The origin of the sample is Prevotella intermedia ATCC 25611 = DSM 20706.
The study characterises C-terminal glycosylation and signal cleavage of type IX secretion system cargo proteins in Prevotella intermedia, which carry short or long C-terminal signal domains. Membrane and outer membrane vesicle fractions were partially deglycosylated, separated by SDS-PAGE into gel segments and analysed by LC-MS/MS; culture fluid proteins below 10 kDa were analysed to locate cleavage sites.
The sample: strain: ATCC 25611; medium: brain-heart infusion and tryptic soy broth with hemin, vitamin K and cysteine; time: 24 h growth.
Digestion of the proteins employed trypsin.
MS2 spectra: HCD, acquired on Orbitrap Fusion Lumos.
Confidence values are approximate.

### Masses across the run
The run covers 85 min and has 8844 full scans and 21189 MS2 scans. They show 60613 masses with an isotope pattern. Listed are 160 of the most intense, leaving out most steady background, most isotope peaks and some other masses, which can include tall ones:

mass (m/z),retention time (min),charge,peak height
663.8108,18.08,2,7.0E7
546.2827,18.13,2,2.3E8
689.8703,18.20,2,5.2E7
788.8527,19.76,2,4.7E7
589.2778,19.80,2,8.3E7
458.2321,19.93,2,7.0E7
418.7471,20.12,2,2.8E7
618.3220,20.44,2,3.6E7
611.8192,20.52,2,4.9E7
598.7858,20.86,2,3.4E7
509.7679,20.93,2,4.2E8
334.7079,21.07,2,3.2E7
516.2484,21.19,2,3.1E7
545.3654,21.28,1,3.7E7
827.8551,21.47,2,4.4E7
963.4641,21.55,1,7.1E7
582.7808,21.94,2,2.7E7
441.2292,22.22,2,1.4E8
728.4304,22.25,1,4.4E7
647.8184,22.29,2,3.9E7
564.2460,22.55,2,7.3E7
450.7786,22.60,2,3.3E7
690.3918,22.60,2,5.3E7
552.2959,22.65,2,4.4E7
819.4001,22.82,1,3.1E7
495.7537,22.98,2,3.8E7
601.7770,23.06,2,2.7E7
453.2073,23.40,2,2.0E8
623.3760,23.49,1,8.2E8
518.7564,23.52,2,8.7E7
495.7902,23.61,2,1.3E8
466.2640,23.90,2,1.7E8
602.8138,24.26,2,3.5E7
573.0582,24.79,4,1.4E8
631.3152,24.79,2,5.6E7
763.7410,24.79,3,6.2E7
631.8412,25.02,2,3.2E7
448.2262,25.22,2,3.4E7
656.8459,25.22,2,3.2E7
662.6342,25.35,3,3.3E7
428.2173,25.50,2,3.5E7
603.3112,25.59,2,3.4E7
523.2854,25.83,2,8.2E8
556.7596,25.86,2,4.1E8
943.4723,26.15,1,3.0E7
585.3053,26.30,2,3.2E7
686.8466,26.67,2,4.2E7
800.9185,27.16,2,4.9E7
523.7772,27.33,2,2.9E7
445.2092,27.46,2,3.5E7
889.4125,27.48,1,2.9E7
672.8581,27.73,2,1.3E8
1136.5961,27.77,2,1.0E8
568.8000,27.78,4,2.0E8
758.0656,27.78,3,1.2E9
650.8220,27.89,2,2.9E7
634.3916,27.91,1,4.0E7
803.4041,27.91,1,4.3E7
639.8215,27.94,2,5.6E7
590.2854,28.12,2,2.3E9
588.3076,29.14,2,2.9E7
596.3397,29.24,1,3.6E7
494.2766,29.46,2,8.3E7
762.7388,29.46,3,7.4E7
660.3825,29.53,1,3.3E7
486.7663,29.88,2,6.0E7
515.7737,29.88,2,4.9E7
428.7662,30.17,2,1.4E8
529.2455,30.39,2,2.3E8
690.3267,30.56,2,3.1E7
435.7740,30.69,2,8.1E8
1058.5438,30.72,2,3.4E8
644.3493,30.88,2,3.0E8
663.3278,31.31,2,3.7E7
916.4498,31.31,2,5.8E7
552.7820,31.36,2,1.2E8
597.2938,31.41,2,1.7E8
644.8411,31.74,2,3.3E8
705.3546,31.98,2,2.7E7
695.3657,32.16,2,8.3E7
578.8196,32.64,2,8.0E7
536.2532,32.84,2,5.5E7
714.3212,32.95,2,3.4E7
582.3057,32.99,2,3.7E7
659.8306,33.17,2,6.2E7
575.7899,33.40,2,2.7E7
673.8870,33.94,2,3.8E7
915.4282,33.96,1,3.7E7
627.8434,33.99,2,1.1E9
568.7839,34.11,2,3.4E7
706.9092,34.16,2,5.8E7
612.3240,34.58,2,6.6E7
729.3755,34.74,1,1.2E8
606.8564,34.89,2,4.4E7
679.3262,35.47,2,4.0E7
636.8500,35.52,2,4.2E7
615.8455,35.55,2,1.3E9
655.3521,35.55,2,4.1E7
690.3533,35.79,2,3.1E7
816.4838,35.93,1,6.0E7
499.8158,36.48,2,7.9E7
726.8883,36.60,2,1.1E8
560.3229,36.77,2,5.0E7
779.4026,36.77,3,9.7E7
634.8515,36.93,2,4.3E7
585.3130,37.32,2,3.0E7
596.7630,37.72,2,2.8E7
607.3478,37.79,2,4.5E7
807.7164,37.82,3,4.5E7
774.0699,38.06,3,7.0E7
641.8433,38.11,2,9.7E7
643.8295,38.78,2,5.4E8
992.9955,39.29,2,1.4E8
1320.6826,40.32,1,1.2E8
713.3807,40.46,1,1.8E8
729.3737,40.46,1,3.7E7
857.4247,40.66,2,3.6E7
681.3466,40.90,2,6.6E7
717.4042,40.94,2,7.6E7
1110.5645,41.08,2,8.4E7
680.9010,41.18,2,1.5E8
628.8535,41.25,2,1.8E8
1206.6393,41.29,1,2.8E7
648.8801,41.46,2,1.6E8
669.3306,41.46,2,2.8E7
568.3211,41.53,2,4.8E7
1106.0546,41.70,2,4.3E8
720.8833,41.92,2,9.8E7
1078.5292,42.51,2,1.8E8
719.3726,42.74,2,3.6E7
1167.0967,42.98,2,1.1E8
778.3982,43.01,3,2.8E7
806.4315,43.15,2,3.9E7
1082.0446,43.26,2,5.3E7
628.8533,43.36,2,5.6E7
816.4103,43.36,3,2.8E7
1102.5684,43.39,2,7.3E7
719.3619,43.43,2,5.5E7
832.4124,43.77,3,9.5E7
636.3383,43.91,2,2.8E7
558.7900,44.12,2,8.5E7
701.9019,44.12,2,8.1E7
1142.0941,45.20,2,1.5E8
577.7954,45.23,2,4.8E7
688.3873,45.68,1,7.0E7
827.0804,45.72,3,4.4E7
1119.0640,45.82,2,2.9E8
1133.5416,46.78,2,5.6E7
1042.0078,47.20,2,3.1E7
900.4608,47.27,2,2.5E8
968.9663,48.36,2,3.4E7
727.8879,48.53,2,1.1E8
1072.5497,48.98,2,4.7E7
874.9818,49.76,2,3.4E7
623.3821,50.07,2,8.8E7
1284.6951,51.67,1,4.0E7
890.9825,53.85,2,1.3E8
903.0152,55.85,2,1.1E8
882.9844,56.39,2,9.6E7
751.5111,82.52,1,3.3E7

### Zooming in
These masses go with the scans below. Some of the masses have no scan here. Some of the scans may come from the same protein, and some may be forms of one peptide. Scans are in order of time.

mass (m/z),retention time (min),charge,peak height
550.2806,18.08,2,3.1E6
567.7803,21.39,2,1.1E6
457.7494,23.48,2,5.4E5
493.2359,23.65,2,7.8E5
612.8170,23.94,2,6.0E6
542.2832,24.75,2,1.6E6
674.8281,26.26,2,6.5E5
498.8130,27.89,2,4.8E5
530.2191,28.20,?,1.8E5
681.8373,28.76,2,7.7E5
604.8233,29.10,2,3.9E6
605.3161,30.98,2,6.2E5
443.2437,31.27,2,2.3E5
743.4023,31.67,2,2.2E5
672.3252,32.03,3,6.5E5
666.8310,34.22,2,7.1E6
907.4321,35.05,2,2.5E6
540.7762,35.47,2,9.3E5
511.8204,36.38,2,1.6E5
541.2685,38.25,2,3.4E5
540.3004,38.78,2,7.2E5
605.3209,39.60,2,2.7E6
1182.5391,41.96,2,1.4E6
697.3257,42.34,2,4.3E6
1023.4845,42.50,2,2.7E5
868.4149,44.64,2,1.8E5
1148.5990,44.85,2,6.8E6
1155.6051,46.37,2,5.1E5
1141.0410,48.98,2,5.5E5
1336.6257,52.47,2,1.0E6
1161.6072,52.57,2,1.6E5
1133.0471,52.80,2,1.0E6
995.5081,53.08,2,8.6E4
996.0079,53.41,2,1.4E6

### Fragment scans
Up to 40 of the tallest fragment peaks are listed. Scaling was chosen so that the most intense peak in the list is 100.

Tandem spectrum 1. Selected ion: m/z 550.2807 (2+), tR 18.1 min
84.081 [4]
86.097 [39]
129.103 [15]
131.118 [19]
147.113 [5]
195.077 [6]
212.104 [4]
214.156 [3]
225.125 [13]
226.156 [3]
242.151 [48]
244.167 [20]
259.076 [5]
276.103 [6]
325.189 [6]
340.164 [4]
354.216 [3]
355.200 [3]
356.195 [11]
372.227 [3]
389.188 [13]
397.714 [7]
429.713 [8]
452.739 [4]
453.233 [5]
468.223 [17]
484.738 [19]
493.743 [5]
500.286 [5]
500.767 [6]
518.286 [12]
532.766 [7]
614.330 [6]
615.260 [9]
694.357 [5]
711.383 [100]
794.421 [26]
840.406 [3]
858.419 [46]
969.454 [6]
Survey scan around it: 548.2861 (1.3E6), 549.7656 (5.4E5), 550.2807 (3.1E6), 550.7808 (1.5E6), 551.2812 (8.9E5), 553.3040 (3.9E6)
Assignment: IQM(+15.99)PNQQPK
Reliability: 99%
Lower-ranked matches: none
Fragment assignments:
y1+: 147.113
y2+: 244.167
y3+: 372.227
y4+: 500.286
y5+: 614.330
y6+: 711.383
y6++: 356.195
y7+: 858.419
y7++: 429.713
y8++: 493.743
b2+: 242.151
b3+: 389.188
y1-H2O+: 129.103
y2-H2O+: 226.156
y3-H2O+: 354.216
y3-NH3+: 355.200
y6-NH3+: 694.357
y7-CH4SO+: 794.421
y7-CH4SO++: 397.714
y8-NH3+: 969.454
b2-NH3+: 225.125
b3-CH4SO+: 325.189
a2+: 214.156
precursor-CH4SO++: 518.286
int PN: 212.104
int QM(+15.99): 276.103
int PNQ: 340.164
int PNQQ: 468.223
imm(K-NH3): 84.081
imm(L/I): 86.097

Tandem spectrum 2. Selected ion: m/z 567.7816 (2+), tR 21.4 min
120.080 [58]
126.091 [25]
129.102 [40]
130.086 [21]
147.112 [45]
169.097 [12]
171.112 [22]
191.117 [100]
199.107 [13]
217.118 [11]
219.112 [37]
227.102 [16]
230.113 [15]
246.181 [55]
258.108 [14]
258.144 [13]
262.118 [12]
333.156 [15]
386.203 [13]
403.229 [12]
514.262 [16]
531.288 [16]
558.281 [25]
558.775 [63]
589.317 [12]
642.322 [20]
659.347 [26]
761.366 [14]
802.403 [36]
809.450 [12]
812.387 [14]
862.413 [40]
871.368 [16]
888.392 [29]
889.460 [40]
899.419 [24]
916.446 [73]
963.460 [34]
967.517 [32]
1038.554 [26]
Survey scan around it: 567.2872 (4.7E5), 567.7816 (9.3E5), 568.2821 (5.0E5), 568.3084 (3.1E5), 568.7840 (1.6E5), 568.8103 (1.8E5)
Assignment: AFNE(+14.02)QQQQK
Reliability: 90%
Lower-ranked matches: none
Fragment assignments:
y1+: 147.112
y3+: 403.229
y4+: 531.288
y5+: 659.347
y6+: 802.403
y7+: 916.446
b2+: 219.112
b3+: 333.156
y1-H2O+: 129.102
y1-NH3+: 130.086
y2-NH3+: 258.144
y3-NH3+: 386.203
y4-NH3+: 514.262
y5-NH3+: 642.322
y7-NH3+: 899.419
a2+: 191.117
precursor-H2O++: 558.775
int NE(+14.02)-CO: 230.113
int NE(+14.02): 258.108
int FN: 262.118
imm(F): 120.080

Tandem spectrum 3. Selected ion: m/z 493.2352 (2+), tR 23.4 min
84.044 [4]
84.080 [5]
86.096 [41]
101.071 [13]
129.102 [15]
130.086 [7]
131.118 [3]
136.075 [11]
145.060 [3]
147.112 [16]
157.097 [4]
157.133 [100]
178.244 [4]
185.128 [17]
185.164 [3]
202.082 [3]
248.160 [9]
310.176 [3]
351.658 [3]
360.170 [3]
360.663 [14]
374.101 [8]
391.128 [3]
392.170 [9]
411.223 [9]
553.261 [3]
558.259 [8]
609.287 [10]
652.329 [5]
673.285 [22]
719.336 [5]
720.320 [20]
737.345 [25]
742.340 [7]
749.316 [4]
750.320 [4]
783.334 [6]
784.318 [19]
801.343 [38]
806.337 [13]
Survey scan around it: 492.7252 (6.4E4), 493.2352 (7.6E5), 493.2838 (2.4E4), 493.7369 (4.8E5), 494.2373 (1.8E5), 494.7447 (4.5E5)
Assignment: ALQDM(+15.99)YTK
Reliability: 99%
Lower-ranked matches: none
Fragment assignments:
y1+: 147.112
y2+: 248.160
y3+: 411.223
y4+: 558.259
y5+: 673.285
y6+: 801.343
b2+: 185.128
y1-H2O+: 129.102
y1-NH3+: 130.086
y5-CH4SO+: 609.287
y6-CH4SO+: 737.345
y6-H2O+: 783.334
y6-NH3+: 784.318
y6-H2O++: 392.170
a2+: 157.133
int QDM(+15.99): 391.128
imm(Q-NH3): 84.044
imm(K-NH3): 84.080
imm(L/I): 86.096
imm(Q): 101.071
imm(Y): 136.075

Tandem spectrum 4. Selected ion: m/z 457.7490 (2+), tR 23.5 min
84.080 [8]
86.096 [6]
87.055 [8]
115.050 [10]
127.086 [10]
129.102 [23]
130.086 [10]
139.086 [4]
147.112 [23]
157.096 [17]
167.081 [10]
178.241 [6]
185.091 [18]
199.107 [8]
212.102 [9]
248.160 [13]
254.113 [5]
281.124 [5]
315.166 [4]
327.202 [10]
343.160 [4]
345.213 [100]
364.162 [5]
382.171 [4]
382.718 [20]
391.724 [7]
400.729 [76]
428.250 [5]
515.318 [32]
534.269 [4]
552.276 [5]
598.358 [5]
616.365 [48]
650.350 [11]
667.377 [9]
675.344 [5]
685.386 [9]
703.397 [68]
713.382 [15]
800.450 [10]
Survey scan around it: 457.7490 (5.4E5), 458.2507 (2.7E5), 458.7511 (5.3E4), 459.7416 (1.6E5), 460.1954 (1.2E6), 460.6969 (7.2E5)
Assignment: GGPSTGLPTK
Reliability: 99%
Lower-ranked matches: none
Fragment assignments:
y1+: 147.112
y2+: 248.160
y3+: 345.213
y5+: 515.318
y6+: 616.365
y7+: 703.397
y8+: 800.450
y8++: 400.729
b2+: 115.050
b3+: 212.102
y1-H2O+: 129.102
y1-NH3+: 130.086
y3-H2O+: 327.202
y6-H2O+: 598.358
y7-H2O+: 685.386
y8-H2O++: 391.724
b4-H2O+: 281.124
b5-H2O+: 382.171
b7-H2O+: 552.276
a2+: 87.055
int PS-CO: 157.096
int PS-H2O: 167.081
int PS: 185.091
int PT: 199.107
int GPST: 343.160
imm(K-NH3): 84.080
imm(L/I): 86.096

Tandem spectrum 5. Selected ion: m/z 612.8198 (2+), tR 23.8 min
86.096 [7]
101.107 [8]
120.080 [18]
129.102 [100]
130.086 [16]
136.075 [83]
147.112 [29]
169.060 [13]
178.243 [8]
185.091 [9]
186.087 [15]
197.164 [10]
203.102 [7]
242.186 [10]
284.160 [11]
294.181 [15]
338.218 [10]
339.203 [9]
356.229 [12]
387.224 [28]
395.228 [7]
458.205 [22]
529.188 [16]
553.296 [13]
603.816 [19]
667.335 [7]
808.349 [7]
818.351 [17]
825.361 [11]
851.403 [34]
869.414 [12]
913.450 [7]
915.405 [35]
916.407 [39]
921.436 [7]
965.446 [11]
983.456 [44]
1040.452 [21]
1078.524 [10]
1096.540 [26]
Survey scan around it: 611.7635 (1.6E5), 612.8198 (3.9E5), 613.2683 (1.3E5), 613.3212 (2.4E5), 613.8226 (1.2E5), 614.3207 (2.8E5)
Assignment: KLNW(+15.99)NGTTFK
Reliability: 90%
Lower-ranked matches: none
Fragment assignments:
y1+: 147.112
y2+: 294.181
y3+: 395.228
y5+: 553.296
y6+: 667.335
y7+: 869.414
y8+: 983.456
y9+: 1096.540
b2+: 242.186
b3+: 356.229
b9+: 1078.524
y1-H2O+: 129.102
y1-NH3+: 130.086
y7-H2O+: 851.403
y8-H2O+: 965.446
b3-H2O+: 338.218
b3-NH3+: 339.203
b8-H2O+: 913.450
a1+: 101.107
precursor-H2O++: 603.816
int TT-H2O: 185.091
int TT: 203.102
imm(L/I): 86.096
imm(F): 120.080

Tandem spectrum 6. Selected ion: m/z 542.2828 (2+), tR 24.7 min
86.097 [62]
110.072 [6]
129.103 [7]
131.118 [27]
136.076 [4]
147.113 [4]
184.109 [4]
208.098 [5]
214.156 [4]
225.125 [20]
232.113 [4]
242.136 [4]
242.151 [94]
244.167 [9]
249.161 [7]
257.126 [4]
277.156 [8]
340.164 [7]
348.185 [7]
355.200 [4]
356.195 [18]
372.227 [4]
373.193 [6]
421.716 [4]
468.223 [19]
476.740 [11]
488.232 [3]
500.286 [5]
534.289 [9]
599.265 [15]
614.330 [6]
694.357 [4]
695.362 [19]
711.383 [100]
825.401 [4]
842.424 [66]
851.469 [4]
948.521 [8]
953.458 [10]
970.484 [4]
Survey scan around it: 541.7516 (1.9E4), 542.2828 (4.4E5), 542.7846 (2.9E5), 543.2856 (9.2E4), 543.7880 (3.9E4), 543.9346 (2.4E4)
Compared with scan 1, this peptide measures about 16.00 Da lighter. Recurring here: scan 1's b2+, y1+, y2+, y3+, y4+, y5+, y6+ and y6++. Moved by the same mass, divided by the ion's charge: that scan's b3+ to 373.193, y7+ to 842.424, y7++ to 421.716.
Assignment: IQMPNQQPK
Reliability: 99%
Lower-ranked matches: none
Fragment assignments:
y1+: 147.113
y2+: 244.167
y3+: 372.227
y4+: 500.286
y5+: 614.330
y6+: 711.383
y6++: 356.195
y7+: 842.424
y7++: 421.716
y8+: 970.484
b2+: 242.151
b3+: 373.193
y1-H2O+: 129.103
y3-NH3+: 355.200
y4-NH3++: 242.136
y6-NH3+: 694.357
y7-NH3+: 825.401
y8-NH3+: 953.458
b2-NH3+: 225.125
a2+: 214.156
int QQ: 257.126
int PNQ: 340.164
int PNQQ: 468.223
imm(L/I): 86.097

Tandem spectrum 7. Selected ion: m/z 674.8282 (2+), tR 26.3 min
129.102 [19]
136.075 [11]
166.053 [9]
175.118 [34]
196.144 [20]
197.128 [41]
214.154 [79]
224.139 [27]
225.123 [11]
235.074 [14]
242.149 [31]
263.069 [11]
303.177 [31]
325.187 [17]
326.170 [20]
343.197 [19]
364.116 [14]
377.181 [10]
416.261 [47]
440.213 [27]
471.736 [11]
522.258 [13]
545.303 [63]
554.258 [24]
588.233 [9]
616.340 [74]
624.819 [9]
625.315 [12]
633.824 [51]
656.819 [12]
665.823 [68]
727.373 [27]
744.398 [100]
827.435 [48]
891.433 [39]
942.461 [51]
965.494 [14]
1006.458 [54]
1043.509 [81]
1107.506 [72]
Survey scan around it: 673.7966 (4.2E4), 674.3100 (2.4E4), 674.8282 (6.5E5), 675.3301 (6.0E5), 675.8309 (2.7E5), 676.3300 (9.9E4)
Assignment: QLTDM(+15.99)QAELQR
Reliability: 99%
Lower-ranked matches: none
Fragment assignments:
y1+: 175.118
y2+: 303.177
y3+: 416.261
y4+: 545.303
y5+: 616.340
y6+: 744.398
y7+: 891.433
y8+: 1006.458
y9+: 1107.506
y9++: 554.258
b2+: 242.149
b3+: 343.197
y6-NH3+: 727.373
y7-CH4SO+: 827.435
y8-CH4SO+: 942.461
y9-CH4SO+: 1043.509
y9-CH4SO++: 522.258
b2-H2O+: 224.139
b2-NH3+: 225.123
b3-H2O+: 325.187
b3-NH3+: 326.170
b4-H2O+: 440.213
b5-NH3+: 588.233
a2+: 214.154
precursor-H2O++: 665.823
int DM(+15.99)-CO: 235.074
int DM(+15.99): 263.069
int TDM(+15.99): 364.116

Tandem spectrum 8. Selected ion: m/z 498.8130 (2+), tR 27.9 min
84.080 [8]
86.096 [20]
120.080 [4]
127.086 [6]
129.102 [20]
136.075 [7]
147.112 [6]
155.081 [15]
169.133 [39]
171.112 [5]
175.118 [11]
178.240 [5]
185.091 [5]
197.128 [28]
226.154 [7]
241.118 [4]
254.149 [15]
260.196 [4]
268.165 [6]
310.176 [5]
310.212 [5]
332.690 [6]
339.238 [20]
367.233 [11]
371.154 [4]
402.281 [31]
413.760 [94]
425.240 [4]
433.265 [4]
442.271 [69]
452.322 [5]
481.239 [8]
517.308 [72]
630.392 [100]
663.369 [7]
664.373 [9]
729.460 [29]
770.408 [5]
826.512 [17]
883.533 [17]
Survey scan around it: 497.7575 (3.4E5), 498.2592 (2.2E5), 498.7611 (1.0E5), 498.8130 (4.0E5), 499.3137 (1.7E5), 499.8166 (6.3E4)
Assignment: LGPVLDKVR
Reliability: 99%
Lower-ranked matches: none
Fragment assignments:
y1+: 175.118
y3+: 402.281
y4+: 517.308
y5+: 630.392
y6+: 729.460
y7+: 826.512
y7++: 413.760
y8+: 883.533
y8++: 442.271
b2+: 171.112
b3+: 268.165
b4+: 367.233
y8-H2O++: 433.265
a4+: 339.238
int GP-CO: 127.086
int GP: 155.081
int PV-CO: 169.133
int PV: 197.128
int GPV: 254.149
int PVL: 310.212
int PVLD: 425.240
imm(K-NH3): 84.080
imm(L/I): 86.096

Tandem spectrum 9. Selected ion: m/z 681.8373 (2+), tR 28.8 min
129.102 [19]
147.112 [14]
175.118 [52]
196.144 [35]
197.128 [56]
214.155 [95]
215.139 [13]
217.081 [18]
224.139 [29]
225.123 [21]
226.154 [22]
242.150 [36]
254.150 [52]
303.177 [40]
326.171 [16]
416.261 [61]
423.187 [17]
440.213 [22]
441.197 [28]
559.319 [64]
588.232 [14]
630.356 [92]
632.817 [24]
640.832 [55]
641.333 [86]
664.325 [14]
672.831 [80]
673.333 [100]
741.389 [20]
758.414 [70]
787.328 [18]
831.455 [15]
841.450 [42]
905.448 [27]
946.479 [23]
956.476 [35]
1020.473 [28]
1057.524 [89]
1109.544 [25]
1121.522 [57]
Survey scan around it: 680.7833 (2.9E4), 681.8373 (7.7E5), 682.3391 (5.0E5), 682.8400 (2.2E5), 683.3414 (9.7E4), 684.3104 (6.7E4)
Assignment: QLTDMQTELQR
Reliability: 99%
Lower-ranked matches: none
Fragment assignments:
y1+: 175.118
y2+: 303.177
y3+: 416.261
y7+: 905.448
y8+: 1020.473
y9+: 1121.522
b2+: 242.150
b2-H2O+: 224.139
b2-NH3+: 225.123
b3-NH3+: 326.171
b4-H2O+: 440.213
b4-NH3+: 441.197
a2+: 214.155
precursor-H2O++: 672.831
int LT-H2O: 197.128
int LT: 215.139
int TD: 217.081
precursor-H2O++ isotope: 673.333

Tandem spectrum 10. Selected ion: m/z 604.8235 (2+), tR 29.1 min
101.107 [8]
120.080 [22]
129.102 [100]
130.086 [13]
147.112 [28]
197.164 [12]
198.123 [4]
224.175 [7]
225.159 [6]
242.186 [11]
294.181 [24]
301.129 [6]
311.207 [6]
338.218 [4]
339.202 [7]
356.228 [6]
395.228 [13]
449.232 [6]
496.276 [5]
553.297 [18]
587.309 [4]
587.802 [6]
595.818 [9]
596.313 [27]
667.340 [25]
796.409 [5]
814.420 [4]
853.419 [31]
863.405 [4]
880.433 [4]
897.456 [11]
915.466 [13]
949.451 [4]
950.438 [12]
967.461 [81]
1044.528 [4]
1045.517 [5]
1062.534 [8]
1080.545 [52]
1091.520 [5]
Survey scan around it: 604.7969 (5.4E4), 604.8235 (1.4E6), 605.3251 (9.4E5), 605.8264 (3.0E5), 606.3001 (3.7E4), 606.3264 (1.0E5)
Relative to scan 5, the neutral mass is about 15.99 Da lighter. The peaks in common include that scan's b2+, b3+, y1+, y2+, y3+, y5+ and y6+. Shifted by that mass: that scan's b9+ to 1062.534, y7+ to 853.419, y8+ to 967.461, y9+ to 1080.545.
Assignment: KLNWNGTTFK
Reliability: 99%
Lower-ranked matches: none
Fragment assignments:
y1+: 147.112
y2+: 294.181
y3+: 395.228
y4+: 496.276
y5+: 553.297
y6+: 667.340
y7+: 853.419
y8+: 967.461
y9+: 1080.545
b2+: 242.186
b3+: 356.228
b7+: 814.420
b8+: 915.466
b9+: 1062.534
y1-H2O+: 129.102
y1-NH3+: 130.086
y8-H2O+: 949.451
y8-NH3+: 950.438
b2-H2O+: 224.175
b2-NH3+: 225.159
b3-H2O+: 338.218
b3-NH3+: 339.202
b7-H2O+: 796.409
b8-H2O+: 897.456
b8-H2O++: 449.232
b9-H2O+: 1044.528
b9-NH3+: 1045.517
a1+: 101.107
precursor-H2O++: 595.818
precursor-NH3++: 596.313
int NW: 301.129
imm(F): 120.080

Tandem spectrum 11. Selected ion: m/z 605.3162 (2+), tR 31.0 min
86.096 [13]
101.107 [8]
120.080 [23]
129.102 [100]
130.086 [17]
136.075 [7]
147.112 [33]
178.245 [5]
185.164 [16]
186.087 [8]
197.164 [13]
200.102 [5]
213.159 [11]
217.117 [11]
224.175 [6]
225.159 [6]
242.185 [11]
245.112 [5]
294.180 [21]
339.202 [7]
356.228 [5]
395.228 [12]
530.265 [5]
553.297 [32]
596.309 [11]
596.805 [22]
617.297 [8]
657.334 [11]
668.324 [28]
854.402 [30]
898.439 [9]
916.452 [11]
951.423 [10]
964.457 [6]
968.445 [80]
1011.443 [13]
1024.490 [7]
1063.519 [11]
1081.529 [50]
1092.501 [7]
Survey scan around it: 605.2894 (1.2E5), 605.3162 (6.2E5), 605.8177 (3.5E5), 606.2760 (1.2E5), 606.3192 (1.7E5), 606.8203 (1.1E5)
Compared with scan 10, the neutral mass is about 0.99 Da heavier. The peaks in common include that scan's b2+, b3+, y1+, y2+, y3+ and y5+. Moved by the same mass: scan 10's b8+ to 916.452, b9+ to 1063.519, y6+ to 668.324, y7+ to 854.402, y8+ to 968.445.
Assignment: KLNWN(+0.98)GTTFK
Reliability: 99%
Lower-ranked matches: none
Fragment assignments:
y1+: 147.112
y2+: 294.180
y3+: 395.228
y5+: 553.297
y6+: 668.324
y7+: 854.402
y8+: 968.445
y9+: 1081.529
b2+: 242.185
b3+: 356.228
b5+: 657.334
b8+: 916.452
b9+: 1063.519
y1-H2O+: 129.102
y1-NH3+: 130.086
y8-NH3+: 951.423
b2-H2O+: 224.175
b2-NH3+: 225.159
b3-NH3+: 339.202
b8-H2O+: 898.439
a1+: 101.107
precursor-H2O++: 596.309
precursor-NH3++: 596.805
imm(L/I): 86.096
imm(F): 120.080

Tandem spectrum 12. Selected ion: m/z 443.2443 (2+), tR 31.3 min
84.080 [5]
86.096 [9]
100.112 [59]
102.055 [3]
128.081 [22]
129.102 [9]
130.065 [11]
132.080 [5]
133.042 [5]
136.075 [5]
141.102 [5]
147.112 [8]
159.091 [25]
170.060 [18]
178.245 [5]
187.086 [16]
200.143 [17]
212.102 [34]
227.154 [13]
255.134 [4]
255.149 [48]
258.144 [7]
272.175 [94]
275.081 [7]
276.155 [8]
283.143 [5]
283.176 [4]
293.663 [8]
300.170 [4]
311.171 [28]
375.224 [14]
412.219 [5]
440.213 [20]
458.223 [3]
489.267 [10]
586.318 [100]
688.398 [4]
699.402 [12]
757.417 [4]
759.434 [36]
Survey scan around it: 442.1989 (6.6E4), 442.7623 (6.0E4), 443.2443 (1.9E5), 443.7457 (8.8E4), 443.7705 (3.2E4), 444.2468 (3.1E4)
Assignment: WIPNVEK
Reliability: 99%
Lower-ranked matches: none
Fragment assignments:
y1+: 147.112
y2+: 276.155
y3+: 375.224
y4+: 489.267
y5+: 586.318
y5++: 293.663
y6+: 699.402
b2+: 300.170
y1-H2O+: 129.102
y2-H2O+: 258.144
a2+: 272.175
int PN: 212.102
int PNV: 311.171
int PNVE: 440.213
imm(K-NH3): 84.080
imm(L/I): 86.096
imm(E): 102.055
imm(W): 159.091

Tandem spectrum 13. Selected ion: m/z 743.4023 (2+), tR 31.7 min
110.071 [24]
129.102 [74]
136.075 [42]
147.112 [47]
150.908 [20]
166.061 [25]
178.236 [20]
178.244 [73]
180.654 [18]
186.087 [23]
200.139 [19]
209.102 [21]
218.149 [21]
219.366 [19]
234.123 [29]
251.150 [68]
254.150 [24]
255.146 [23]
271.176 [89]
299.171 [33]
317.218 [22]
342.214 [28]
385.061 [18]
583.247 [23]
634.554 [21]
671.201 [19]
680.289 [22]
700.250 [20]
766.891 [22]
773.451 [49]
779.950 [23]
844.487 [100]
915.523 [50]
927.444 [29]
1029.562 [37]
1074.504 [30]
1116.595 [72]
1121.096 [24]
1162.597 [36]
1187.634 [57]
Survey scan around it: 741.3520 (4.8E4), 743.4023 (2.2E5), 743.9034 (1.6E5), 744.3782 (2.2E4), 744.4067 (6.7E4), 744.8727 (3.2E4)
Assignment: AGGIASNAAANASIVAK
Reliability: 99%
Lower-ranked matches: none
Fragment assignments:
y1+: 147.112
y2+: 218.149
y3+: 317.218
y8+: 773.451
y9+: 844.487
y10+: 915.523
y11+: 1029.562
y12+: 1116.595
y13+: 1187.634
b3+: 186.087
b4+: 299.171
y1-H2O+: 129.102
y2-H2O+: 200.139
a4+: 271.176

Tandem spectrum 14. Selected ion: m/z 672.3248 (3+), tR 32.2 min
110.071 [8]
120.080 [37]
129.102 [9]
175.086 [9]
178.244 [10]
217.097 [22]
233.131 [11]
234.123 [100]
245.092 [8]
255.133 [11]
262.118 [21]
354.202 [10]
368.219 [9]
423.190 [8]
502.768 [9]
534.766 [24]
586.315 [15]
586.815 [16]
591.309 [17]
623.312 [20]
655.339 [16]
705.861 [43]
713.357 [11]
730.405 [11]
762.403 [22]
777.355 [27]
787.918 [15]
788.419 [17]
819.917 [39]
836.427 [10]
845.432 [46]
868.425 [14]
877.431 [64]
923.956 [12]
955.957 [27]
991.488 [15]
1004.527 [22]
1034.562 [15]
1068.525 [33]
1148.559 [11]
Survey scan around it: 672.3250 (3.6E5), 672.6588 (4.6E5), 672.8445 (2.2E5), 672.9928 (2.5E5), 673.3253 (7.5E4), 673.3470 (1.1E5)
Assignment: NFDDLTQIPRPTGHM(+15.99)EK
Reliability: 99%
Lower-ranked matches: none
Fragment assignments:
y3+: 423.190
y9+: 1068.525
y9++: 534.766
y10++: 591.309
y11++: 655.339
y12++: 705.861
y13++: 762.403
y14++: 819.917
y15++: 877.431
b2+: 262.118
y1-H2O+: 129.102
y9-CH4SO+: 1004.527
y9-CH4SO++: 502.768
y13-CH4SO++: 730.405
y14-CH4SO++: 787.918
y15-CH4SO++: 845.432
y15-H2O++: 868.425
b2-NH3+: 245.092
a2+: 234.123
imm(H): 110.071
imm(F): 120.080
y14-CH4SO++ isotope: 788.419

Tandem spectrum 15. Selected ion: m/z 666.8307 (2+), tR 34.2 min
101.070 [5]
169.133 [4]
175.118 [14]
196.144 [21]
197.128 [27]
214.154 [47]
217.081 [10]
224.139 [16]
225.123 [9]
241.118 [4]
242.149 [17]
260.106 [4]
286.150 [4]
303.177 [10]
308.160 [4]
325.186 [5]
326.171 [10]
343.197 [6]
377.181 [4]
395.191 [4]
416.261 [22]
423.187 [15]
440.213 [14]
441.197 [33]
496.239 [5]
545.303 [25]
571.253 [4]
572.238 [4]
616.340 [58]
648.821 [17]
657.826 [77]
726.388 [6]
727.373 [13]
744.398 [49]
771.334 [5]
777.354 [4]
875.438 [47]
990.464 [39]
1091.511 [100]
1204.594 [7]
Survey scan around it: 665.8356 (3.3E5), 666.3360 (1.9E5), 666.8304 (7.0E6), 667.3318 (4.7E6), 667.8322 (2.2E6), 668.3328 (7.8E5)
Relative to scan 7, the neutral mass is about 16.00 Da lighter. Shared peaks include that scan's b2+, b3+, y1+, y2+, y3+, y4+, y5+ and y6+. Moved by the same mass: that scan's y7+ to 875.438, y8+ to 990.464, y9+ to 1091.511.
Assignment: QLTDMQAELQR
Reliability: 99%
Lower-ranked matches: none
Fragment assignments:
y1+: 175.118
y2+: 303.177
y3+: 416.261
y4+: 545.303
y5+: 616.340
y6+: 744.398
y7+: 875.438
y8+: 990.464
y9+: 1091.511
y10+: 1204.594
b2+: 242.149
b3+: 343.197
y2-NH3+: 286.150
y6-H2O+: 726.388
y6-NH3+: 727.373
b2-H2O+: 224.139
b2-NH3+: 225.123
b3-H2O+: 325.186
b3-NH3+: 326.171
b4-H2O+: 440.213
b4-NH3+: 441.197
b5-H2O+: 571.253
b5-NH3+: 572.238
b7-NH3+: 771.334
a1+: 101.070
a2+: 214.154
precursor-H2O++: 657.826
int TD: 217.081
int MQ: 260.106

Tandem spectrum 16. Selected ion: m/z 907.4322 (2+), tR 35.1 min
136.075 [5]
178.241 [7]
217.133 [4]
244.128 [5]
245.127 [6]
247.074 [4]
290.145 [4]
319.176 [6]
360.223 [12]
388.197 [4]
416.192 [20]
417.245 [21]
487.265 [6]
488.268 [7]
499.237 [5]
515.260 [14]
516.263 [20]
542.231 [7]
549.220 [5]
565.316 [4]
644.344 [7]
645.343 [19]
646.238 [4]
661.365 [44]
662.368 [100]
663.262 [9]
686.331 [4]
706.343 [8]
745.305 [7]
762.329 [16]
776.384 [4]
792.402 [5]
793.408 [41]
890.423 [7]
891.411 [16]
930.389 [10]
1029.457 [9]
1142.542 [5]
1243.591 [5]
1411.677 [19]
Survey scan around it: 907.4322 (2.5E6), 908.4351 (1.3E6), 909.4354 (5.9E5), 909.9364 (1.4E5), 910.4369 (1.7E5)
Assignment: unknown

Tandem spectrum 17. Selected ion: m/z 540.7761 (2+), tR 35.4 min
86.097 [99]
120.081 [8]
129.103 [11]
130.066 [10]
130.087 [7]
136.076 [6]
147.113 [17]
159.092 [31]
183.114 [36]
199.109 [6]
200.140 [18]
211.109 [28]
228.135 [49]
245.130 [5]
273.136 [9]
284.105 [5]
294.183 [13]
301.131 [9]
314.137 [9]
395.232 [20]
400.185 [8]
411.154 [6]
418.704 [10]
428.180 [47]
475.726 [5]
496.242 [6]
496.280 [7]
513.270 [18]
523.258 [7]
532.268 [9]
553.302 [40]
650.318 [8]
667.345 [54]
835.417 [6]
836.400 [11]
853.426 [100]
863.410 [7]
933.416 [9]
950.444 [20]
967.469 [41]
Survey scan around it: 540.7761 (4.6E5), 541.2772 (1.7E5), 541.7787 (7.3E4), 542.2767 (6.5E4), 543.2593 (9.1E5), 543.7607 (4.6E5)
Compared with scan 10, this peptide measures about 128.09 Da lighter. The peaks in common include scan 10's y1+, y2+, y3+, y4+, y5+, y6+, y7+ and y8+. Moved by the same mass: scan 10's b3+ to 228.135 (b2+ here).
Assignment: LNWNGTTFK
Reliability: 99%
Lower-ranked matches: none
Fragment assignments:
y1+: 147.113
y2+: 294.183
y3+: 395.232
y4+: 496.280
y5+: 553.302
y6+: 667.345
y7+: 853.426
y8+: 967.469
b2+: 228.135
y1-H2O+: 129.103
y1-NH3+: 130.087
y6-NH3+: 650.318
y7-H2O+: 835.417
y7-NH3+: 836.400
y7-NH3++: 418.704
y8-NH3+: 950.444
y8-NH3++: 475.726
b2-NH3+: 211.109
a2+: 200.140
precursor-NH3++: 532.268
int NW-CO: 273.136
int NW: 301.131
imm(L/I): 86.097
imm(F): 120.081
imm(W): 159.092

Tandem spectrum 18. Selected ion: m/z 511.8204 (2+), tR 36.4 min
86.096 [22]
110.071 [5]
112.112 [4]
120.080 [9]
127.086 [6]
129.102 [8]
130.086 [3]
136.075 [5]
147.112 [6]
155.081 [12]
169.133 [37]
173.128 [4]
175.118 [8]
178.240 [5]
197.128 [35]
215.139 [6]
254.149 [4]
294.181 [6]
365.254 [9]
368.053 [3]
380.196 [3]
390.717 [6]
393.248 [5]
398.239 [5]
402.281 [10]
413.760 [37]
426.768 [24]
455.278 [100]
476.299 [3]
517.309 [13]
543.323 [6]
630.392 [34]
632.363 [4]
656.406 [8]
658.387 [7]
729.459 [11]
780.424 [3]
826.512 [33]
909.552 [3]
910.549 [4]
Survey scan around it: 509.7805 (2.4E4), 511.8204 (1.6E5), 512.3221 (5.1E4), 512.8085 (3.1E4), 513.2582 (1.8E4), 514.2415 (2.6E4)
Assignment: unassigned

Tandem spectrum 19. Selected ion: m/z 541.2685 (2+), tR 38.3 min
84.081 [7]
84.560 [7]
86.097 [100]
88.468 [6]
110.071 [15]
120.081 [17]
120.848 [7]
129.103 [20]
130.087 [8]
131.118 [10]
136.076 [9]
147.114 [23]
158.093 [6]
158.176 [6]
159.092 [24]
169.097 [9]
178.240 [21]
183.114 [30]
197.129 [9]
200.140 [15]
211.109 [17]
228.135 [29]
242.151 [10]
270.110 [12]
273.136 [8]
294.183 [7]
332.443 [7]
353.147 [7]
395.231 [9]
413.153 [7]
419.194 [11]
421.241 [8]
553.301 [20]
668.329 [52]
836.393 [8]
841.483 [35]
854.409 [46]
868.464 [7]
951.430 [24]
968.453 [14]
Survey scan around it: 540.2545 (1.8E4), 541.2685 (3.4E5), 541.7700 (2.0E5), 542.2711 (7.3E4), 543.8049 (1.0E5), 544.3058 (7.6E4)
Against scan 17, the neutral mass is about 0.98 Da heavier. Recurring here: scan 17's b2+, y1+, y2+, y3+ and y5+. Shifted by that mass: scan 17's y6+ to 668.329, y7+ to 854.409, y8+ to 968.453.
Assignment: LNWN(+0.98)GTTFK
Reliability: 99%
Lower-ranked matches: none
Fragment assignments:
y1+: 147.114
y2+: 294.183
y3+: 395.231
y5+: 553.301
y6+: 668.329
y7+: 854.409
y8+: 968.453
b2+: 228.135
y1-H2O+: 129.103
y1-NH3+: 130.087
y7-H2O+: 836.393
y7-NH3++: 419.194
y8-NH3+: 951.430
b2-NH3+: 211.109
a2+: 200.140
imm(K-NH3): 84.081
imm(L/I): 86.097
imm(F): 120.081
imm(W): 159.092

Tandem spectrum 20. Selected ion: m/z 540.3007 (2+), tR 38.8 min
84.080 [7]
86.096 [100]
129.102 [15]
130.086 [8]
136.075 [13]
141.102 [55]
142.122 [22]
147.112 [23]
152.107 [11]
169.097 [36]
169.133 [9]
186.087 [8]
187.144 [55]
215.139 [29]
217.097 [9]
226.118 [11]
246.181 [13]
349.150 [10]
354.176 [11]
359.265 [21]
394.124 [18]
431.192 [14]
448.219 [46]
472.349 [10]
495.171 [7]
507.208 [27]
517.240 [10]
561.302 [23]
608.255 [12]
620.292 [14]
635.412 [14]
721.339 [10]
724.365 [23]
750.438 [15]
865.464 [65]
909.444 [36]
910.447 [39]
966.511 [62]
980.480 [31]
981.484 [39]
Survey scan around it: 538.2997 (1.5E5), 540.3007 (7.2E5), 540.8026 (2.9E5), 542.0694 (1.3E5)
Assignment: LTDDYILVK
Reliability: 99%
Lower-ranked matches: none
Fragment assignments:
y1+: 147.112
y2+: 246.181
y3+: 359.265
y4+: 472.349
y5+: 635.412
y6+: 750.438
y7+: 865.464
y8+: 966.511
b2+: 215.139
b5+: 608.255
b6+: 721.339
y1-H2O+: 129.102
y1-NH3+: 130.086
a2+: 187.144
int DDY: 394.124
int TDDY: 495.171
int DDYI: 507.208
imm(K-NH3): 84.080
imm(L/I): 86.096
imm(Y): 136.075

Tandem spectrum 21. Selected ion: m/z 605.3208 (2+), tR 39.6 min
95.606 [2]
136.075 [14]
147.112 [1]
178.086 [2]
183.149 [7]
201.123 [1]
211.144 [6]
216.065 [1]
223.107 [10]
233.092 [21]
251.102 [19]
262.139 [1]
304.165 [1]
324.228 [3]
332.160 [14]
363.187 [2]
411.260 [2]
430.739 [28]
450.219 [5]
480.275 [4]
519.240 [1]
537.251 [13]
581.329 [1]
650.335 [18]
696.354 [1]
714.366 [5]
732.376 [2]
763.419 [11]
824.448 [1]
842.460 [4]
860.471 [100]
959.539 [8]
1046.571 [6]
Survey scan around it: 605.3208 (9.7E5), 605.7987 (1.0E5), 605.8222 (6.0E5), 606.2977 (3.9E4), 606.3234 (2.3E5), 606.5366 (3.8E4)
Assignment: YSVPLLSSTDK
Reliability: 99%
Lower-ranked matches: none
Fragment assignments:
y1+: 147.112
y2+: 262.139
y3+: 363.187
y4+: 450.219
y5+: 537.251
y6+: 650.335
y7+: 763.419
y8+: 860.471
y8++: 430.739
y9+: 959.539
y9++: 480.275
y10+: 1046.571
b2+: 251.102
y5-H2O+: 519.240
y8-H2O+: 842.460
b2-H2O+: 233.092
b3-H2O+: 332.160
a2+: 223.107
int PL-CO: 183.149
int LS: 201.123
int PL: 211.144
int PLL: 324.228
int PLLS: 411.260
imm(Y): 136.075

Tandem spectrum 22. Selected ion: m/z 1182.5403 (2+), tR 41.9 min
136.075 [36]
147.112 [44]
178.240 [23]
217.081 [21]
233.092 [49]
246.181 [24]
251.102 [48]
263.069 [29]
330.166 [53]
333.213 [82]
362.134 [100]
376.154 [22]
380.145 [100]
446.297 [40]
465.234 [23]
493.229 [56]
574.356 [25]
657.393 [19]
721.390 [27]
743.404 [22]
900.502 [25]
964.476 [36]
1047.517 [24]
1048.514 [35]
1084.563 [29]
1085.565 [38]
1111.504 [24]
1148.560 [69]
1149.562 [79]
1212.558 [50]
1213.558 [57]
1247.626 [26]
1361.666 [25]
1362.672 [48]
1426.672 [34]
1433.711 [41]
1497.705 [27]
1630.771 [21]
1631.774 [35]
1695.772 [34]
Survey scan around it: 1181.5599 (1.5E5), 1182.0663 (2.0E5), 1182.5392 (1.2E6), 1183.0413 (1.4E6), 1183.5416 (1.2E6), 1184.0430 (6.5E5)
Assignment: YSELLDM(+15.99)ANVTMNEM(+31.99)QLSVK
Reliability: 40%
Lower-ranked matches: YSELLDM(+15.99)ANVTM(+31.99)NEMQLSVK (confidence 35%); YSELLDMANVTM(+31.99)NEM(+15.99)QLSVK (confidence 15%)
Too few site-determining ions to place the modification firmly.
Fragment assignments (best match):
y1+: 147.112
y2+: 246.181
y3+: 333.213
y4+: 446.297
y5+: 574.356
y9+: 1111.504
y10+: 1212.558
b2+: 251.102
b3+: 380.145
b4+: 493.229
b2-H2O+: 233.092
b3-H2O+: 362.134
a4+: 465.234
int SE: 217.081
int DM(+15.99): 263.069
int SEL: 330.166
int LDM(+15.99): 376.154
imm(Y): 136.075
y10+ isotope: 1213.558

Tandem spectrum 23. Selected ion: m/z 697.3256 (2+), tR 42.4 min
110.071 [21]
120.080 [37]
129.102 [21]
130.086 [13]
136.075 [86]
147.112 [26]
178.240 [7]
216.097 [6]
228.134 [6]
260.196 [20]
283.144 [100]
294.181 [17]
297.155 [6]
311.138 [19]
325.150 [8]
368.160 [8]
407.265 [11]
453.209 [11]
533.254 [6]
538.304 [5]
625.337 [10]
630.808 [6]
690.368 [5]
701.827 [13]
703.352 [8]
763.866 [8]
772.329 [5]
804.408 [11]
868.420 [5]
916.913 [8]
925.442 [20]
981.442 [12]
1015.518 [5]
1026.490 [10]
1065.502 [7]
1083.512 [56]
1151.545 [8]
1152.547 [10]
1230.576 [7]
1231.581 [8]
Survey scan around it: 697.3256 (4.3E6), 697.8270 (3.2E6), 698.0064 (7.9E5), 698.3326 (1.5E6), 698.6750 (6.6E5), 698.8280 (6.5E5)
Assignment: YFGTGNESMLFK
Reliability: 99%
Lower-ranked matches: none
Fragment assignments:
y1+: 147.112
y2+: 294.181
y3+: 407.265
y4+: 538.304
y5+: 625.337
y7+: 868.420
y8+: 925.442
y9+: 1026.490
y10+: 1083.512
y11+: 1230.576
b2+: 311.138
b3+: 368.160
y1-H2O+: 129.102
y1-NH3+: 130.086
y10-H2O+: 1065.502
y10-H2O++: 533.254
a2+: 283.144
int GTG: 216.097
imm(F): 120.080
imm(Y): 136.075
y11+ isotope: 1231.581

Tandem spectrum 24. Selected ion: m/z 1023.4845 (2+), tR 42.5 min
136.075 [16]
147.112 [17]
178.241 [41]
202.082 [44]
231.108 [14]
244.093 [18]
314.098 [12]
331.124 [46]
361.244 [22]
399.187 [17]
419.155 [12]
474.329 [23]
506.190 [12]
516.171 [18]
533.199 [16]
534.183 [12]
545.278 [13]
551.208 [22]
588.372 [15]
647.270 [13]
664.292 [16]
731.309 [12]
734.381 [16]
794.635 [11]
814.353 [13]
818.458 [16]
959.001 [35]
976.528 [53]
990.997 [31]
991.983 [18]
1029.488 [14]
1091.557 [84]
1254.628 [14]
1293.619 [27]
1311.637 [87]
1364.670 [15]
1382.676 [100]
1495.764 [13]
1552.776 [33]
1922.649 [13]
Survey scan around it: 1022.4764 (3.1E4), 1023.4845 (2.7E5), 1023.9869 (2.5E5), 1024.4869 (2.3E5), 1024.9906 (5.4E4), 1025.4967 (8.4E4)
Assignment: SNEYGIAGYN(+0.98)GTTENLTIK
Reliability: 99%
Lower-ranked matches: none
Fragment assignments:
y1+: 147.112
y3+: 361.244
y4+: 474.329
y5+: 588.372
y7+: 818.458
y9+: 976.528
y10+: 1091.557
y11+: 1254.628
y12+: 1311.637
y13+: 1382.676
y14+: 1495.764
y15+: 1552.776
b2+: 202.082
b3+: 331.124
b5+: 551.208
b6+: 664.292
y12-H2O+: 1293.619
y13-H2O+: 1364.670
b3-NH3+: 314.098
b5-H2O+: 533.199
b5-NH3+: 534.183
b6-NH3+: 647.270
int NE: 244.093
imm(Y): 136.075

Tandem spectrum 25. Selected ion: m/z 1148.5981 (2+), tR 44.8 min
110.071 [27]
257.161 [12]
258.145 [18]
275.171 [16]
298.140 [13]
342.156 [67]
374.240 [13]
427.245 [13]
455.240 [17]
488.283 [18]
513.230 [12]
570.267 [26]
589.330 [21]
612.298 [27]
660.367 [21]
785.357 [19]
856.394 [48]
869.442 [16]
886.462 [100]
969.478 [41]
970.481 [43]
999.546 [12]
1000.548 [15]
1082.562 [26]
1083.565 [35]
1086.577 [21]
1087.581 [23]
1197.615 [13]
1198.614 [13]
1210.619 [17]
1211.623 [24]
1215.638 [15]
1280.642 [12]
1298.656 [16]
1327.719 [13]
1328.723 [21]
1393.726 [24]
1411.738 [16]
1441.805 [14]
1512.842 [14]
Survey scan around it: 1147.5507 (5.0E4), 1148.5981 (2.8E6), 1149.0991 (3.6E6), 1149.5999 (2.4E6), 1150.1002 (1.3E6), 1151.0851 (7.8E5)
Assignment: FGHLDSQALLQSLPEATNVQK
Reliability: 99%
Lower-ranked matches: none
Fragment assignments:
y2+: 275.171
y3+: 374.240
y4+: 488.283
y5+: 589.330
y6+: 660.367
y8+: 886.462
y9+: 999.546
y10+: 1086.577
y12+: 1327.719
b3+: 342.156
b4+: 455.240
b5+: 570.267
b7+: 785.357
b8+: 856.394
b9+: 969.478
b10+: 1082.562
b11+: 1210.619
y2-H2O+: 257.161
y2-NH3+: 258.145
y8-NH3+: 869.442
y11-NH3+: 1197.615
a4+: 427.245
int PEA: 298.140
int PEATN: 513.230
int PEATNV: 612.298
imm(H): 110.071
b9+ isotope: 970.481
y9+ isotope: 1000.548
b10+ isotope: 1083.565
y10+ isotope: 1087.581
y11-NH3+ isotope: 1198.614
b11+ isotope: 1211.623
y12+ isotope: 1328.723

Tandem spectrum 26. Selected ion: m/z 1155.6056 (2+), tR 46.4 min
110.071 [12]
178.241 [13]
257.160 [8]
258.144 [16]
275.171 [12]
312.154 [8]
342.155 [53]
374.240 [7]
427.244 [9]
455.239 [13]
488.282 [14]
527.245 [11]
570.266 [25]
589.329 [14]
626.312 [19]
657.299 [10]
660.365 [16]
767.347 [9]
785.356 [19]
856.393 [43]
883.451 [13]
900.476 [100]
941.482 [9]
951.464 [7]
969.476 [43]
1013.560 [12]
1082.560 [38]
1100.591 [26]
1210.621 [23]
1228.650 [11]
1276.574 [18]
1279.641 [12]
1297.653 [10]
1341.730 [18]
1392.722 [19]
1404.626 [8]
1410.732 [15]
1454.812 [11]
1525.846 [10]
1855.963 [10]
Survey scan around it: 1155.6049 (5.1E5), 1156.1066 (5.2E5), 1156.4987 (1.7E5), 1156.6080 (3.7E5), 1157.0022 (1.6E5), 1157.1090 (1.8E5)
Relative to scan 25, the neutral mass is about 14.02 Da heavier. Recurring here: scan 25's b9+, b10+, b11+, y2+, y3+, y4+, y5+ and y6+. Moved by the same mass: that scan's y8+ to 900.476, y9+ to 1013.560, y10+ to 1100.591, y12+ to 1341.730.
Assignment: FGHLDSQALLQSLPE(+14.02)ATNVQK
Reliability: 90%
Lower-ranked matches: none
Fragment assignments:
y2+: 275.171
y3+: 374.240
y4+: 488.282
y5+: 589.329
y6+: 660.365
y8+: 900.476
y9+: 1013.560
y10+: 1100.591
y11+: 1228.650
y12+: 1341.730
y13+: 1454.812
y14+: 1525.846
y17+: 1855.963
b3+: 342.155
b4+: 455.239
b5+: 570.266
b6+: 657.299
b7+: 785.356
b8+: 856.393
b9+: 969.476
b10+: 1082.560
b11+: 1210.621
b12+: 1297.653
b13+: 1410.732
y2-H2O+: 257.160
y2-NH3+: 258.144
y8-NH3+: 883.451
b7-H2O+: 767.347
b9-H2O+: 951.464
b12-H2O+: 1279.641
b13-H2O+: 1392.722
a4+: 427.244
a9+: 941.482
int PE(+14.02)A: 312.154
int PE(+14.02)ATN: 527.245
int PE(+14.02)ATNV: 626.312
imm(H): 110.071

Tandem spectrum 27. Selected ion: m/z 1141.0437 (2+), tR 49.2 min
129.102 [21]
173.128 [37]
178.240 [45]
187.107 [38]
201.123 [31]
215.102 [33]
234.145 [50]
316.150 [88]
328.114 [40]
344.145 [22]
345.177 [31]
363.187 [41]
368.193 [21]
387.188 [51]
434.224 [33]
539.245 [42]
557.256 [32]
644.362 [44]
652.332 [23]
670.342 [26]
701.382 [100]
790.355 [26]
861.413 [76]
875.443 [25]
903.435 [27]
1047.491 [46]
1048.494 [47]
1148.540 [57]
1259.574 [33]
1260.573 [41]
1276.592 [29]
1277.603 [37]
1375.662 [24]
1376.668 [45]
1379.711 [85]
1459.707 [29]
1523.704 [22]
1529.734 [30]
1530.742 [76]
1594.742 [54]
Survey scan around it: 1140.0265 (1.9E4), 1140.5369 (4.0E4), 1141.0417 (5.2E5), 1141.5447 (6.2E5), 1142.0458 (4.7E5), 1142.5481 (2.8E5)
Assignment: SLDASTIAM(+15.99)VQTWC(+57.02)GPLAESK
Reliability: 99%
Lower-ranked matches: none
Fragment assignments:
y2+: 234.145
y3+: 363.187
y4+: 434.224
y6+: 644.362
y7+: 701.382
y8+: 861.413
y9+: 1047.491
y10+: 1148.540
y11+: 1276.592
y12+: 1375.662
b2+: 201.123
b3+: 316.150
b4+: 387.188
y1-H2O+: 129.102
y3-H2O+: 345.177
y11-NH3+: 1259.574
y14-CH4SO+: 1529.734
b6-H2O+: 557.256
b7-H2O+: 670.342
a2+: 173.128
y9+ isotope: 1048.494
y11-NH3+ isotope: 1260.573
y11+ isotope: 1277.603

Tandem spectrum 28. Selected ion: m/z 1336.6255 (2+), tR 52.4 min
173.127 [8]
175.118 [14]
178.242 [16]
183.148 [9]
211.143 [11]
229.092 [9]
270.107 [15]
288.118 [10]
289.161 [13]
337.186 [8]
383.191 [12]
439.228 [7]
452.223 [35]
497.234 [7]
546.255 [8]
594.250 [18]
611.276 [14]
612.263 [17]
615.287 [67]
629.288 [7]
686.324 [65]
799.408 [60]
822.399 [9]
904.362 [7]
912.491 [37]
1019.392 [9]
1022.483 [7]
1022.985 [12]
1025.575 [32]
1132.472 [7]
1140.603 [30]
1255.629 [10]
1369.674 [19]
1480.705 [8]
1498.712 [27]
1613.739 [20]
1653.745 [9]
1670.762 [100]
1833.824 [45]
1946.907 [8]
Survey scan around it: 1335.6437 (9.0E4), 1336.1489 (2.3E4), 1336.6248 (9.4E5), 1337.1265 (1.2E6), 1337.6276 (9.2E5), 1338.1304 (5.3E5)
Assignment: EASINNPLYGDENDDIILAYYNR
Reliability: 99%
Lower-ranked matches: none
Fragment assignments:
y1+: 175.118
y2+: 289.161
y3+: 452.223
y4+: 615.287
y5+: 686.324
y6+: 799.408
y7+: 912.491
y8+: 1025.575
y9+: 1140.603
y10+: 1255.629
y11+: 1369.674
y12+: 1498.712
y13+: 1613.739
y14+: 1670.762
y15+: 1833.824
y16+: 1946.907
y17++: 1022.483
b3+: 288.118
b6+: 629.288
y12-H2O+: 1480.705
y14-NH3+: 1653.745
b3-H2O+: 270.107
b4-H2O+: 383.191
b5-H2O+: 497.234
b6-H2O+: 611.276
b6-NH3+: 612.263
b8-NH3+: 822.399
int PL-CO: 183.148
int PL: 211.143
int NN: 229.092
int INNP: 439.228
int PLYGD: 546.255
y17++ isotope: 1022.985

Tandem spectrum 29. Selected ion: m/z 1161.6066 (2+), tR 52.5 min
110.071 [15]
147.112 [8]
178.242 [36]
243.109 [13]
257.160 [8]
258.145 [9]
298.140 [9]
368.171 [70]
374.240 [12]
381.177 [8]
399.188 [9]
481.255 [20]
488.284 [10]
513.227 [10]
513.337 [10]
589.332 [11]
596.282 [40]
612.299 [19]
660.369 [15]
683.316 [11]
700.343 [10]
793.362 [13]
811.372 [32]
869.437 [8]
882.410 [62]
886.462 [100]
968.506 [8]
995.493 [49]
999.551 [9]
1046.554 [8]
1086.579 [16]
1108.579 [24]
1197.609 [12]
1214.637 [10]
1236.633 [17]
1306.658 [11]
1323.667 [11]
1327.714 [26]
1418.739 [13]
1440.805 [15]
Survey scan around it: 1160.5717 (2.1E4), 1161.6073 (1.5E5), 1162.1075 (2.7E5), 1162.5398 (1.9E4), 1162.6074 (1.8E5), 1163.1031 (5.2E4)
Against scan 25, the neutral mass is about 26.02 Da heavier. Recurring here: scan 25's y3+, y4+, y5+, y6+, y8+, y9+, y10+ and y12+. Shifted by that mass: scan 25's b3+ to 368.171, b4+ to 481.255, b5+ to 596.282, b7+ to 811.372, b8+ to 882.410.
Assignment: (+26.02)-FGHLDSQALLQSLPEATNVQK
Reliability: 90%
Lower-ranked matches: none
Fragment assignments:
y1+: 147.112
y3+: 374.240
y4+: 488.284
y5+: 589.332
y6+: 660.369
y8+: 886.462
y9+: 999.551
y10+: 1086.579
y11+: 1214.637
y12+: 1327.714
y13+: 1440.805
y19++: 1046.554
b3+: 368.171
b4+: 481.255
b5+: 596.282
b6+: 683.316
b7+: 811.372
b8+: 882.410
b9+: 995.493
b10+: 1108.579
b11+: 1236.633
b12+: 1323.667
y2-H2O+: 257.160
y2-NH3+: 258.145
y8-NH3+: 869.437
y11-NH3+: 1197.609
b7-H2O+: 793.362
b13-H2O+: 1418.739
int PEA: 298.140
int PEAT: 399.188
int PEATN: 513.227
int PEATNV: 612.299
imm(H): 110.071

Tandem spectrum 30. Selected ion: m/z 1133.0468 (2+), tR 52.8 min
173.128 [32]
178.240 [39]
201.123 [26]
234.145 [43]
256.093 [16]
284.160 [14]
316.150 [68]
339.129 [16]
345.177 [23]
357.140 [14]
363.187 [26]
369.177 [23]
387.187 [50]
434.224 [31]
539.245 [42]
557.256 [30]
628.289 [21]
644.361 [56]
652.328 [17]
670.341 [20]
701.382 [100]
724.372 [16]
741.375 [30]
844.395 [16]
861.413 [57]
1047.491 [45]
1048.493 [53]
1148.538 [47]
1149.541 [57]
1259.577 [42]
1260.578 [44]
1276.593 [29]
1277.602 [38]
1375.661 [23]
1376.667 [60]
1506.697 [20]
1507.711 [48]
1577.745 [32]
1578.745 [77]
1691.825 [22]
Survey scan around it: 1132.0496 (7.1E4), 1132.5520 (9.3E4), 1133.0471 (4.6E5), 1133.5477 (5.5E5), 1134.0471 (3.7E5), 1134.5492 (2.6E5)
Against scan 27, this peptide measures about 15.99 Da lighter. Recurring here: that scan's y4+, y6+, y7+, y8+, y9+, y10+, y11+ and y12+.
Assignment: SLDASTIAMVQTWC(+57.02)GPLAESK
Reliability: 99%
Lower-ranked matches: none
Fragment assignments:
y2+: 234.145
y3+: 363.187
y4+: 434.224
y6+: 644.361
y7+: 701.382
y8+: 861.413
y9+: 1047.491
y10+: 1148.538
y11+: 1276.593
y12+: 1375.661
y13+: 1506.697
y14+: 1577.745
b2+: 201.123
b3+: 316.150
b4+: 387.187
y3-H2O+: 345.177
y11-NH3+: 1259.577
b4-H2O+: 369.177
b6-H2O+: 557.256
b7-H2O+: 670.341
b8-H2O+: 741.375
a2+: 173.128
y9+ isotope: 1048.493
y10+ isotope: 1149.541
y11-NH3+ isotope: 1260.578
y11+ isotope: 1277.602

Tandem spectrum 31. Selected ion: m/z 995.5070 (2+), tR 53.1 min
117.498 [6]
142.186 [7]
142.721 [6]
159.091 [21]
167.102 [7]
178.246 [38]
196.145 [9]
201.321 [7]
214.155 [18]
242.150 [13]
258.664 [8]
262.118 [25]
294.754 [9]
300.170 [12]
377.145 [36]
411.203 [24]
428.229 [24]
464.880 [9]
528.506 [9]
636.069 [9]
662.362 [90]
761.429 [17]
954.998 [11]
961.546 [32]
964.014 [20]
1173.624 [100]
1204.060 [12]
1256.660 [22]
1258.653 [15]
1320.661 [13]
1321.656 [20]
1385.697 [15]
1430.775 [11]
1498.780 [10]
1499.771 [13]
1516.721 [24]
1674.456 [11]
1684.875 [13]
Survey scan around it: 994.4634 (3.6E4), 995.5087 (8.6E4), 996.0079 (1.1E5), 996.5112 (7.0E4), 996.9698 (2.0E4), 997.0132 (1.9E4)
Assignment: QIWLEM(+15.99)PDSIVPYLNR
Reliability: 90%
Lower-ranked matches: none
Fragment assignments:
y5+: 662.362
y6+: 761.429
y8+: 961.546
y10+: 1173.624
y11+: 1320.661
b2+: 242.150
b3+: 428.229
y11-CH4SO+: 1256.660
y12-CH4SO+: 1385.697
y13-CH4SO+: 1498.780
y14-CH4SO+: 1684.875
b3-NH3+: 411.203
a2+: 214.155
int IW: 300.170
imm(W): 159.091
y11+ isotope: 1321.656
y13-CH4SO+ isotope: 1499.771

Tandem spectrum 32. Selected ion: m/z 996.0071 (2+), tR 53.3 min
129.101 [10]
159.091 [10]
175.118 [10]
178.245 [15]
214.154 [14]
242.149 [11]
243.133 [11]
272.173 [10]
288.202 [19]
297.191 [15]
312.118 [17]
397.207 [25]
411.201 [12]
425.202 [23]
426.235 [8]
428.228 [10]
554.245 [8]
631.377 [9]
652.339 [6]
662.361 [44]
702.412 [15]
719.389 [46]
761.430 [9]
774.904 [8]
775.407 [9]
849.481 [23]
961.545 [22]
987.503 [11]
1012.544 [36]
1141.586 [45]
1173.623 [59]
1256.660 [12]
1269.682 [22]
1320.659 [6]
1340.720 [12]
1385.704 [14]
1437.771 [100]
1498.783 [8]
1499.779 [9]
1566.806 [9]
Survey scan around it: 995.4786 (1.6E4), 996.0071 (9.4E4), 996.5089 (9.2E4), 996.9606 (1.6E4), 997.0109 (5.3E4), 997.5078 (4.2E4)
Assignment: QIWLEM(+15.99)PDSIVPYLNR picked at isotope +1
Reliability: 98%
Lower-ranked matches: none
Fragment assignments:
y1+: 175.118
y5+: 662.361
y6+: 761.430
y8+: 961.545
y10+: 1173.623
y11+: 1320.659
b2+: 242.149
b3+: 428.228
y11-CH4SO+: 1256.660
y12-CH4SO+: 1385.704
y13-CH4SO+: 1498.783
b3-NH3+: 411.201
b5-H2O+: 652.339
a2+: 214.154
imm(W): 159.091
y13-CH4SO+ isotope: 1499.779

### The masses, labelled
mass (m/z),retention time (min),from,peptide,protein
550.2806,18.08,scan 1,IQM(+15.99)PNQQPK,DUF3467 domain-containing protein (A0A0S3UJB4)
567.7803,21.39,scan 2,AFNE(+14.02)QQQQK,Outer membrane protein H (A0A1P8JJ08)
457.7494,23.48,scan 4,GGPSTGLPTK,2-oxoacid:acceptor oxidoreductase subunit alpha (A0A2D3LHY7)
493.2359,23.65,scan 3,ALQDM(+15.99)YTK,Outer membrane protein H (A0A1P8JJ08)
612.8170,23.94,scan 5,KLNW(+15.99)NGTTFK,DUF3256 domain-containing protein (A0AAD1BHB3)
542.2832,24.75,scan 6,IQMPNQQPK,DUF3467 domain-containing protein (A0A0S3UJB4)
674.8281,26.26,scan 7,QLTDM(+15.99)QAELQR,a variant or close relative of Outer membrane protein H (A0A1P8JJ08)
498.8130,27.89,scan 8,LGPVLDKVR,Outer membrane protein H (A0A1P8JJ08)
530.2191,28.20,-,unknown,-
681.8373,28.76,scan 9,QLTDMQTELQR,Outer membrane protein H (A0A1P8JJ08)
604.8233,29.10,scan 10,KLNWNGTTFK,DUF3256 domain-containing protein (A0AAD1BHB3)
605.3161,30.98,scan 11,KLNWN(+0.98)GTTFK,DUF3256 domain-containing protein (A0AAD1BHB3)
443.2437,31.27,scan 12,WIPNVEK,Uncharacterized protein (A0A2D3LIZ0)
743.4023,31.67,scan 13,AGGIASNAAANASIVAK,rpoC
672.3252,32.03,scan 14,NFDDLTQIPRPTGHM(+15.99)EK,Cytosol non-specific dipeptidase (A0A425VQG9)
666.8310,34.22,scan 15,QLTDMQAELQR,a variant or close relative of Outer membrane protein H (A0A1P8JJ08)
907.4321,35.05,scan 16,unknown,-
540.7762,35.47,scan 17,LNWNGTTFK,DUF3256 domain-containing protein (A0AAD1BHB3)
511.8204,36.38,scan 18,unknown,-
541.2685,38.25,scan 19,LNWN(+0.98)GTTFK,DUF3256 domain-containing protein (A0AAD1BHB3)
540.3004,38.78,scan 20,LTDDYILVK,a variant or close relative of DUF3256 domain-containing protein (A0AAD1BHB3)
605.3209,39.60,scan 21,YSVPLLSSTDK,DUF3256 domain-containing protein (A0AAD1BHB3)
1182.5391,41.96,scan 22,YSELLDM(+15.99)ANVTMNEM(+31.99)QLSVK (site uncertain),DUF3256 domain-containing protein (A0AAD1BHB3)
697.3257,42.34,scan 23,YFGTGNESMLFK,Lipocalin-like domain-containing protein (A0A246ESX7)
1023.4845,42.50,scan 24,SNEYGIAGYN(+0.98)GTTENLTIK,Peptidase (A0AAJ3RII2)
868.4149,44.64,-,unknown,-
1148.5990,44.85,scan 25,FGHLDSQALLQSLPEATNVQK,Outer membrane protein H (A0A1P8JJ08)
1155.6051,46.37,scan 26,FGHLDSQALLQSLPE(+14.02)ATNVQK,Outer membrane protein H (A0A1P8JJ08)
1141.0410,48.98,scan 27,SLDASTIAM(+15.99)VQTWC(+57.02)GPLAESK,DUF3256 domain-containing protein (A0AAD1BHB3)
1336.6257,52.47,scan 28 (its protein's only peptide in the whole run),EASINNPLYGDENDDIILAYYNR,Uncharacterized protein (A0A1P8JP24) (rests on one peptide)
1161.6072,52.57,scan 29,(+26.02)-FGHLDSQALLQSLPEATNVQK,Outer membrane protein H (A0A1P8JJ08)
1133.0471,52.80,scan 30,SLDASTIAMVQTWC(+57.02)GPLAESK,DUF3256 domain-containing protein (A0AAD1BHB3)
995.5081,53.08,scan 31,QIWLEM(+15.99)PDSIVPYLNR,DUF3256 domain-containing protein (A0AAD1BHB3)
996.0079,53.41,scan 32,QIWLEM(+15.99)PDSIVPYLNR picked at isotope +1,DUF3256 domain-containing protein (A0AAD1BHB3)

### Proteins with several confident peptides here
- Scans 2, 3, 7, 8, 9, 15, 25, 26 and 29: 6 peptides of Outer membrane protein H (CLI71_04415, A0A1P8JJ08) or of its close relatives.
- Scans 5, 10, 11, 17, 19, 20, 21, 22, 27, 30, 31 and 32: 7 peptides of DUF3256 domain-containing protein (PI172_0941, A0AAD1BHB3) or of its close relatives.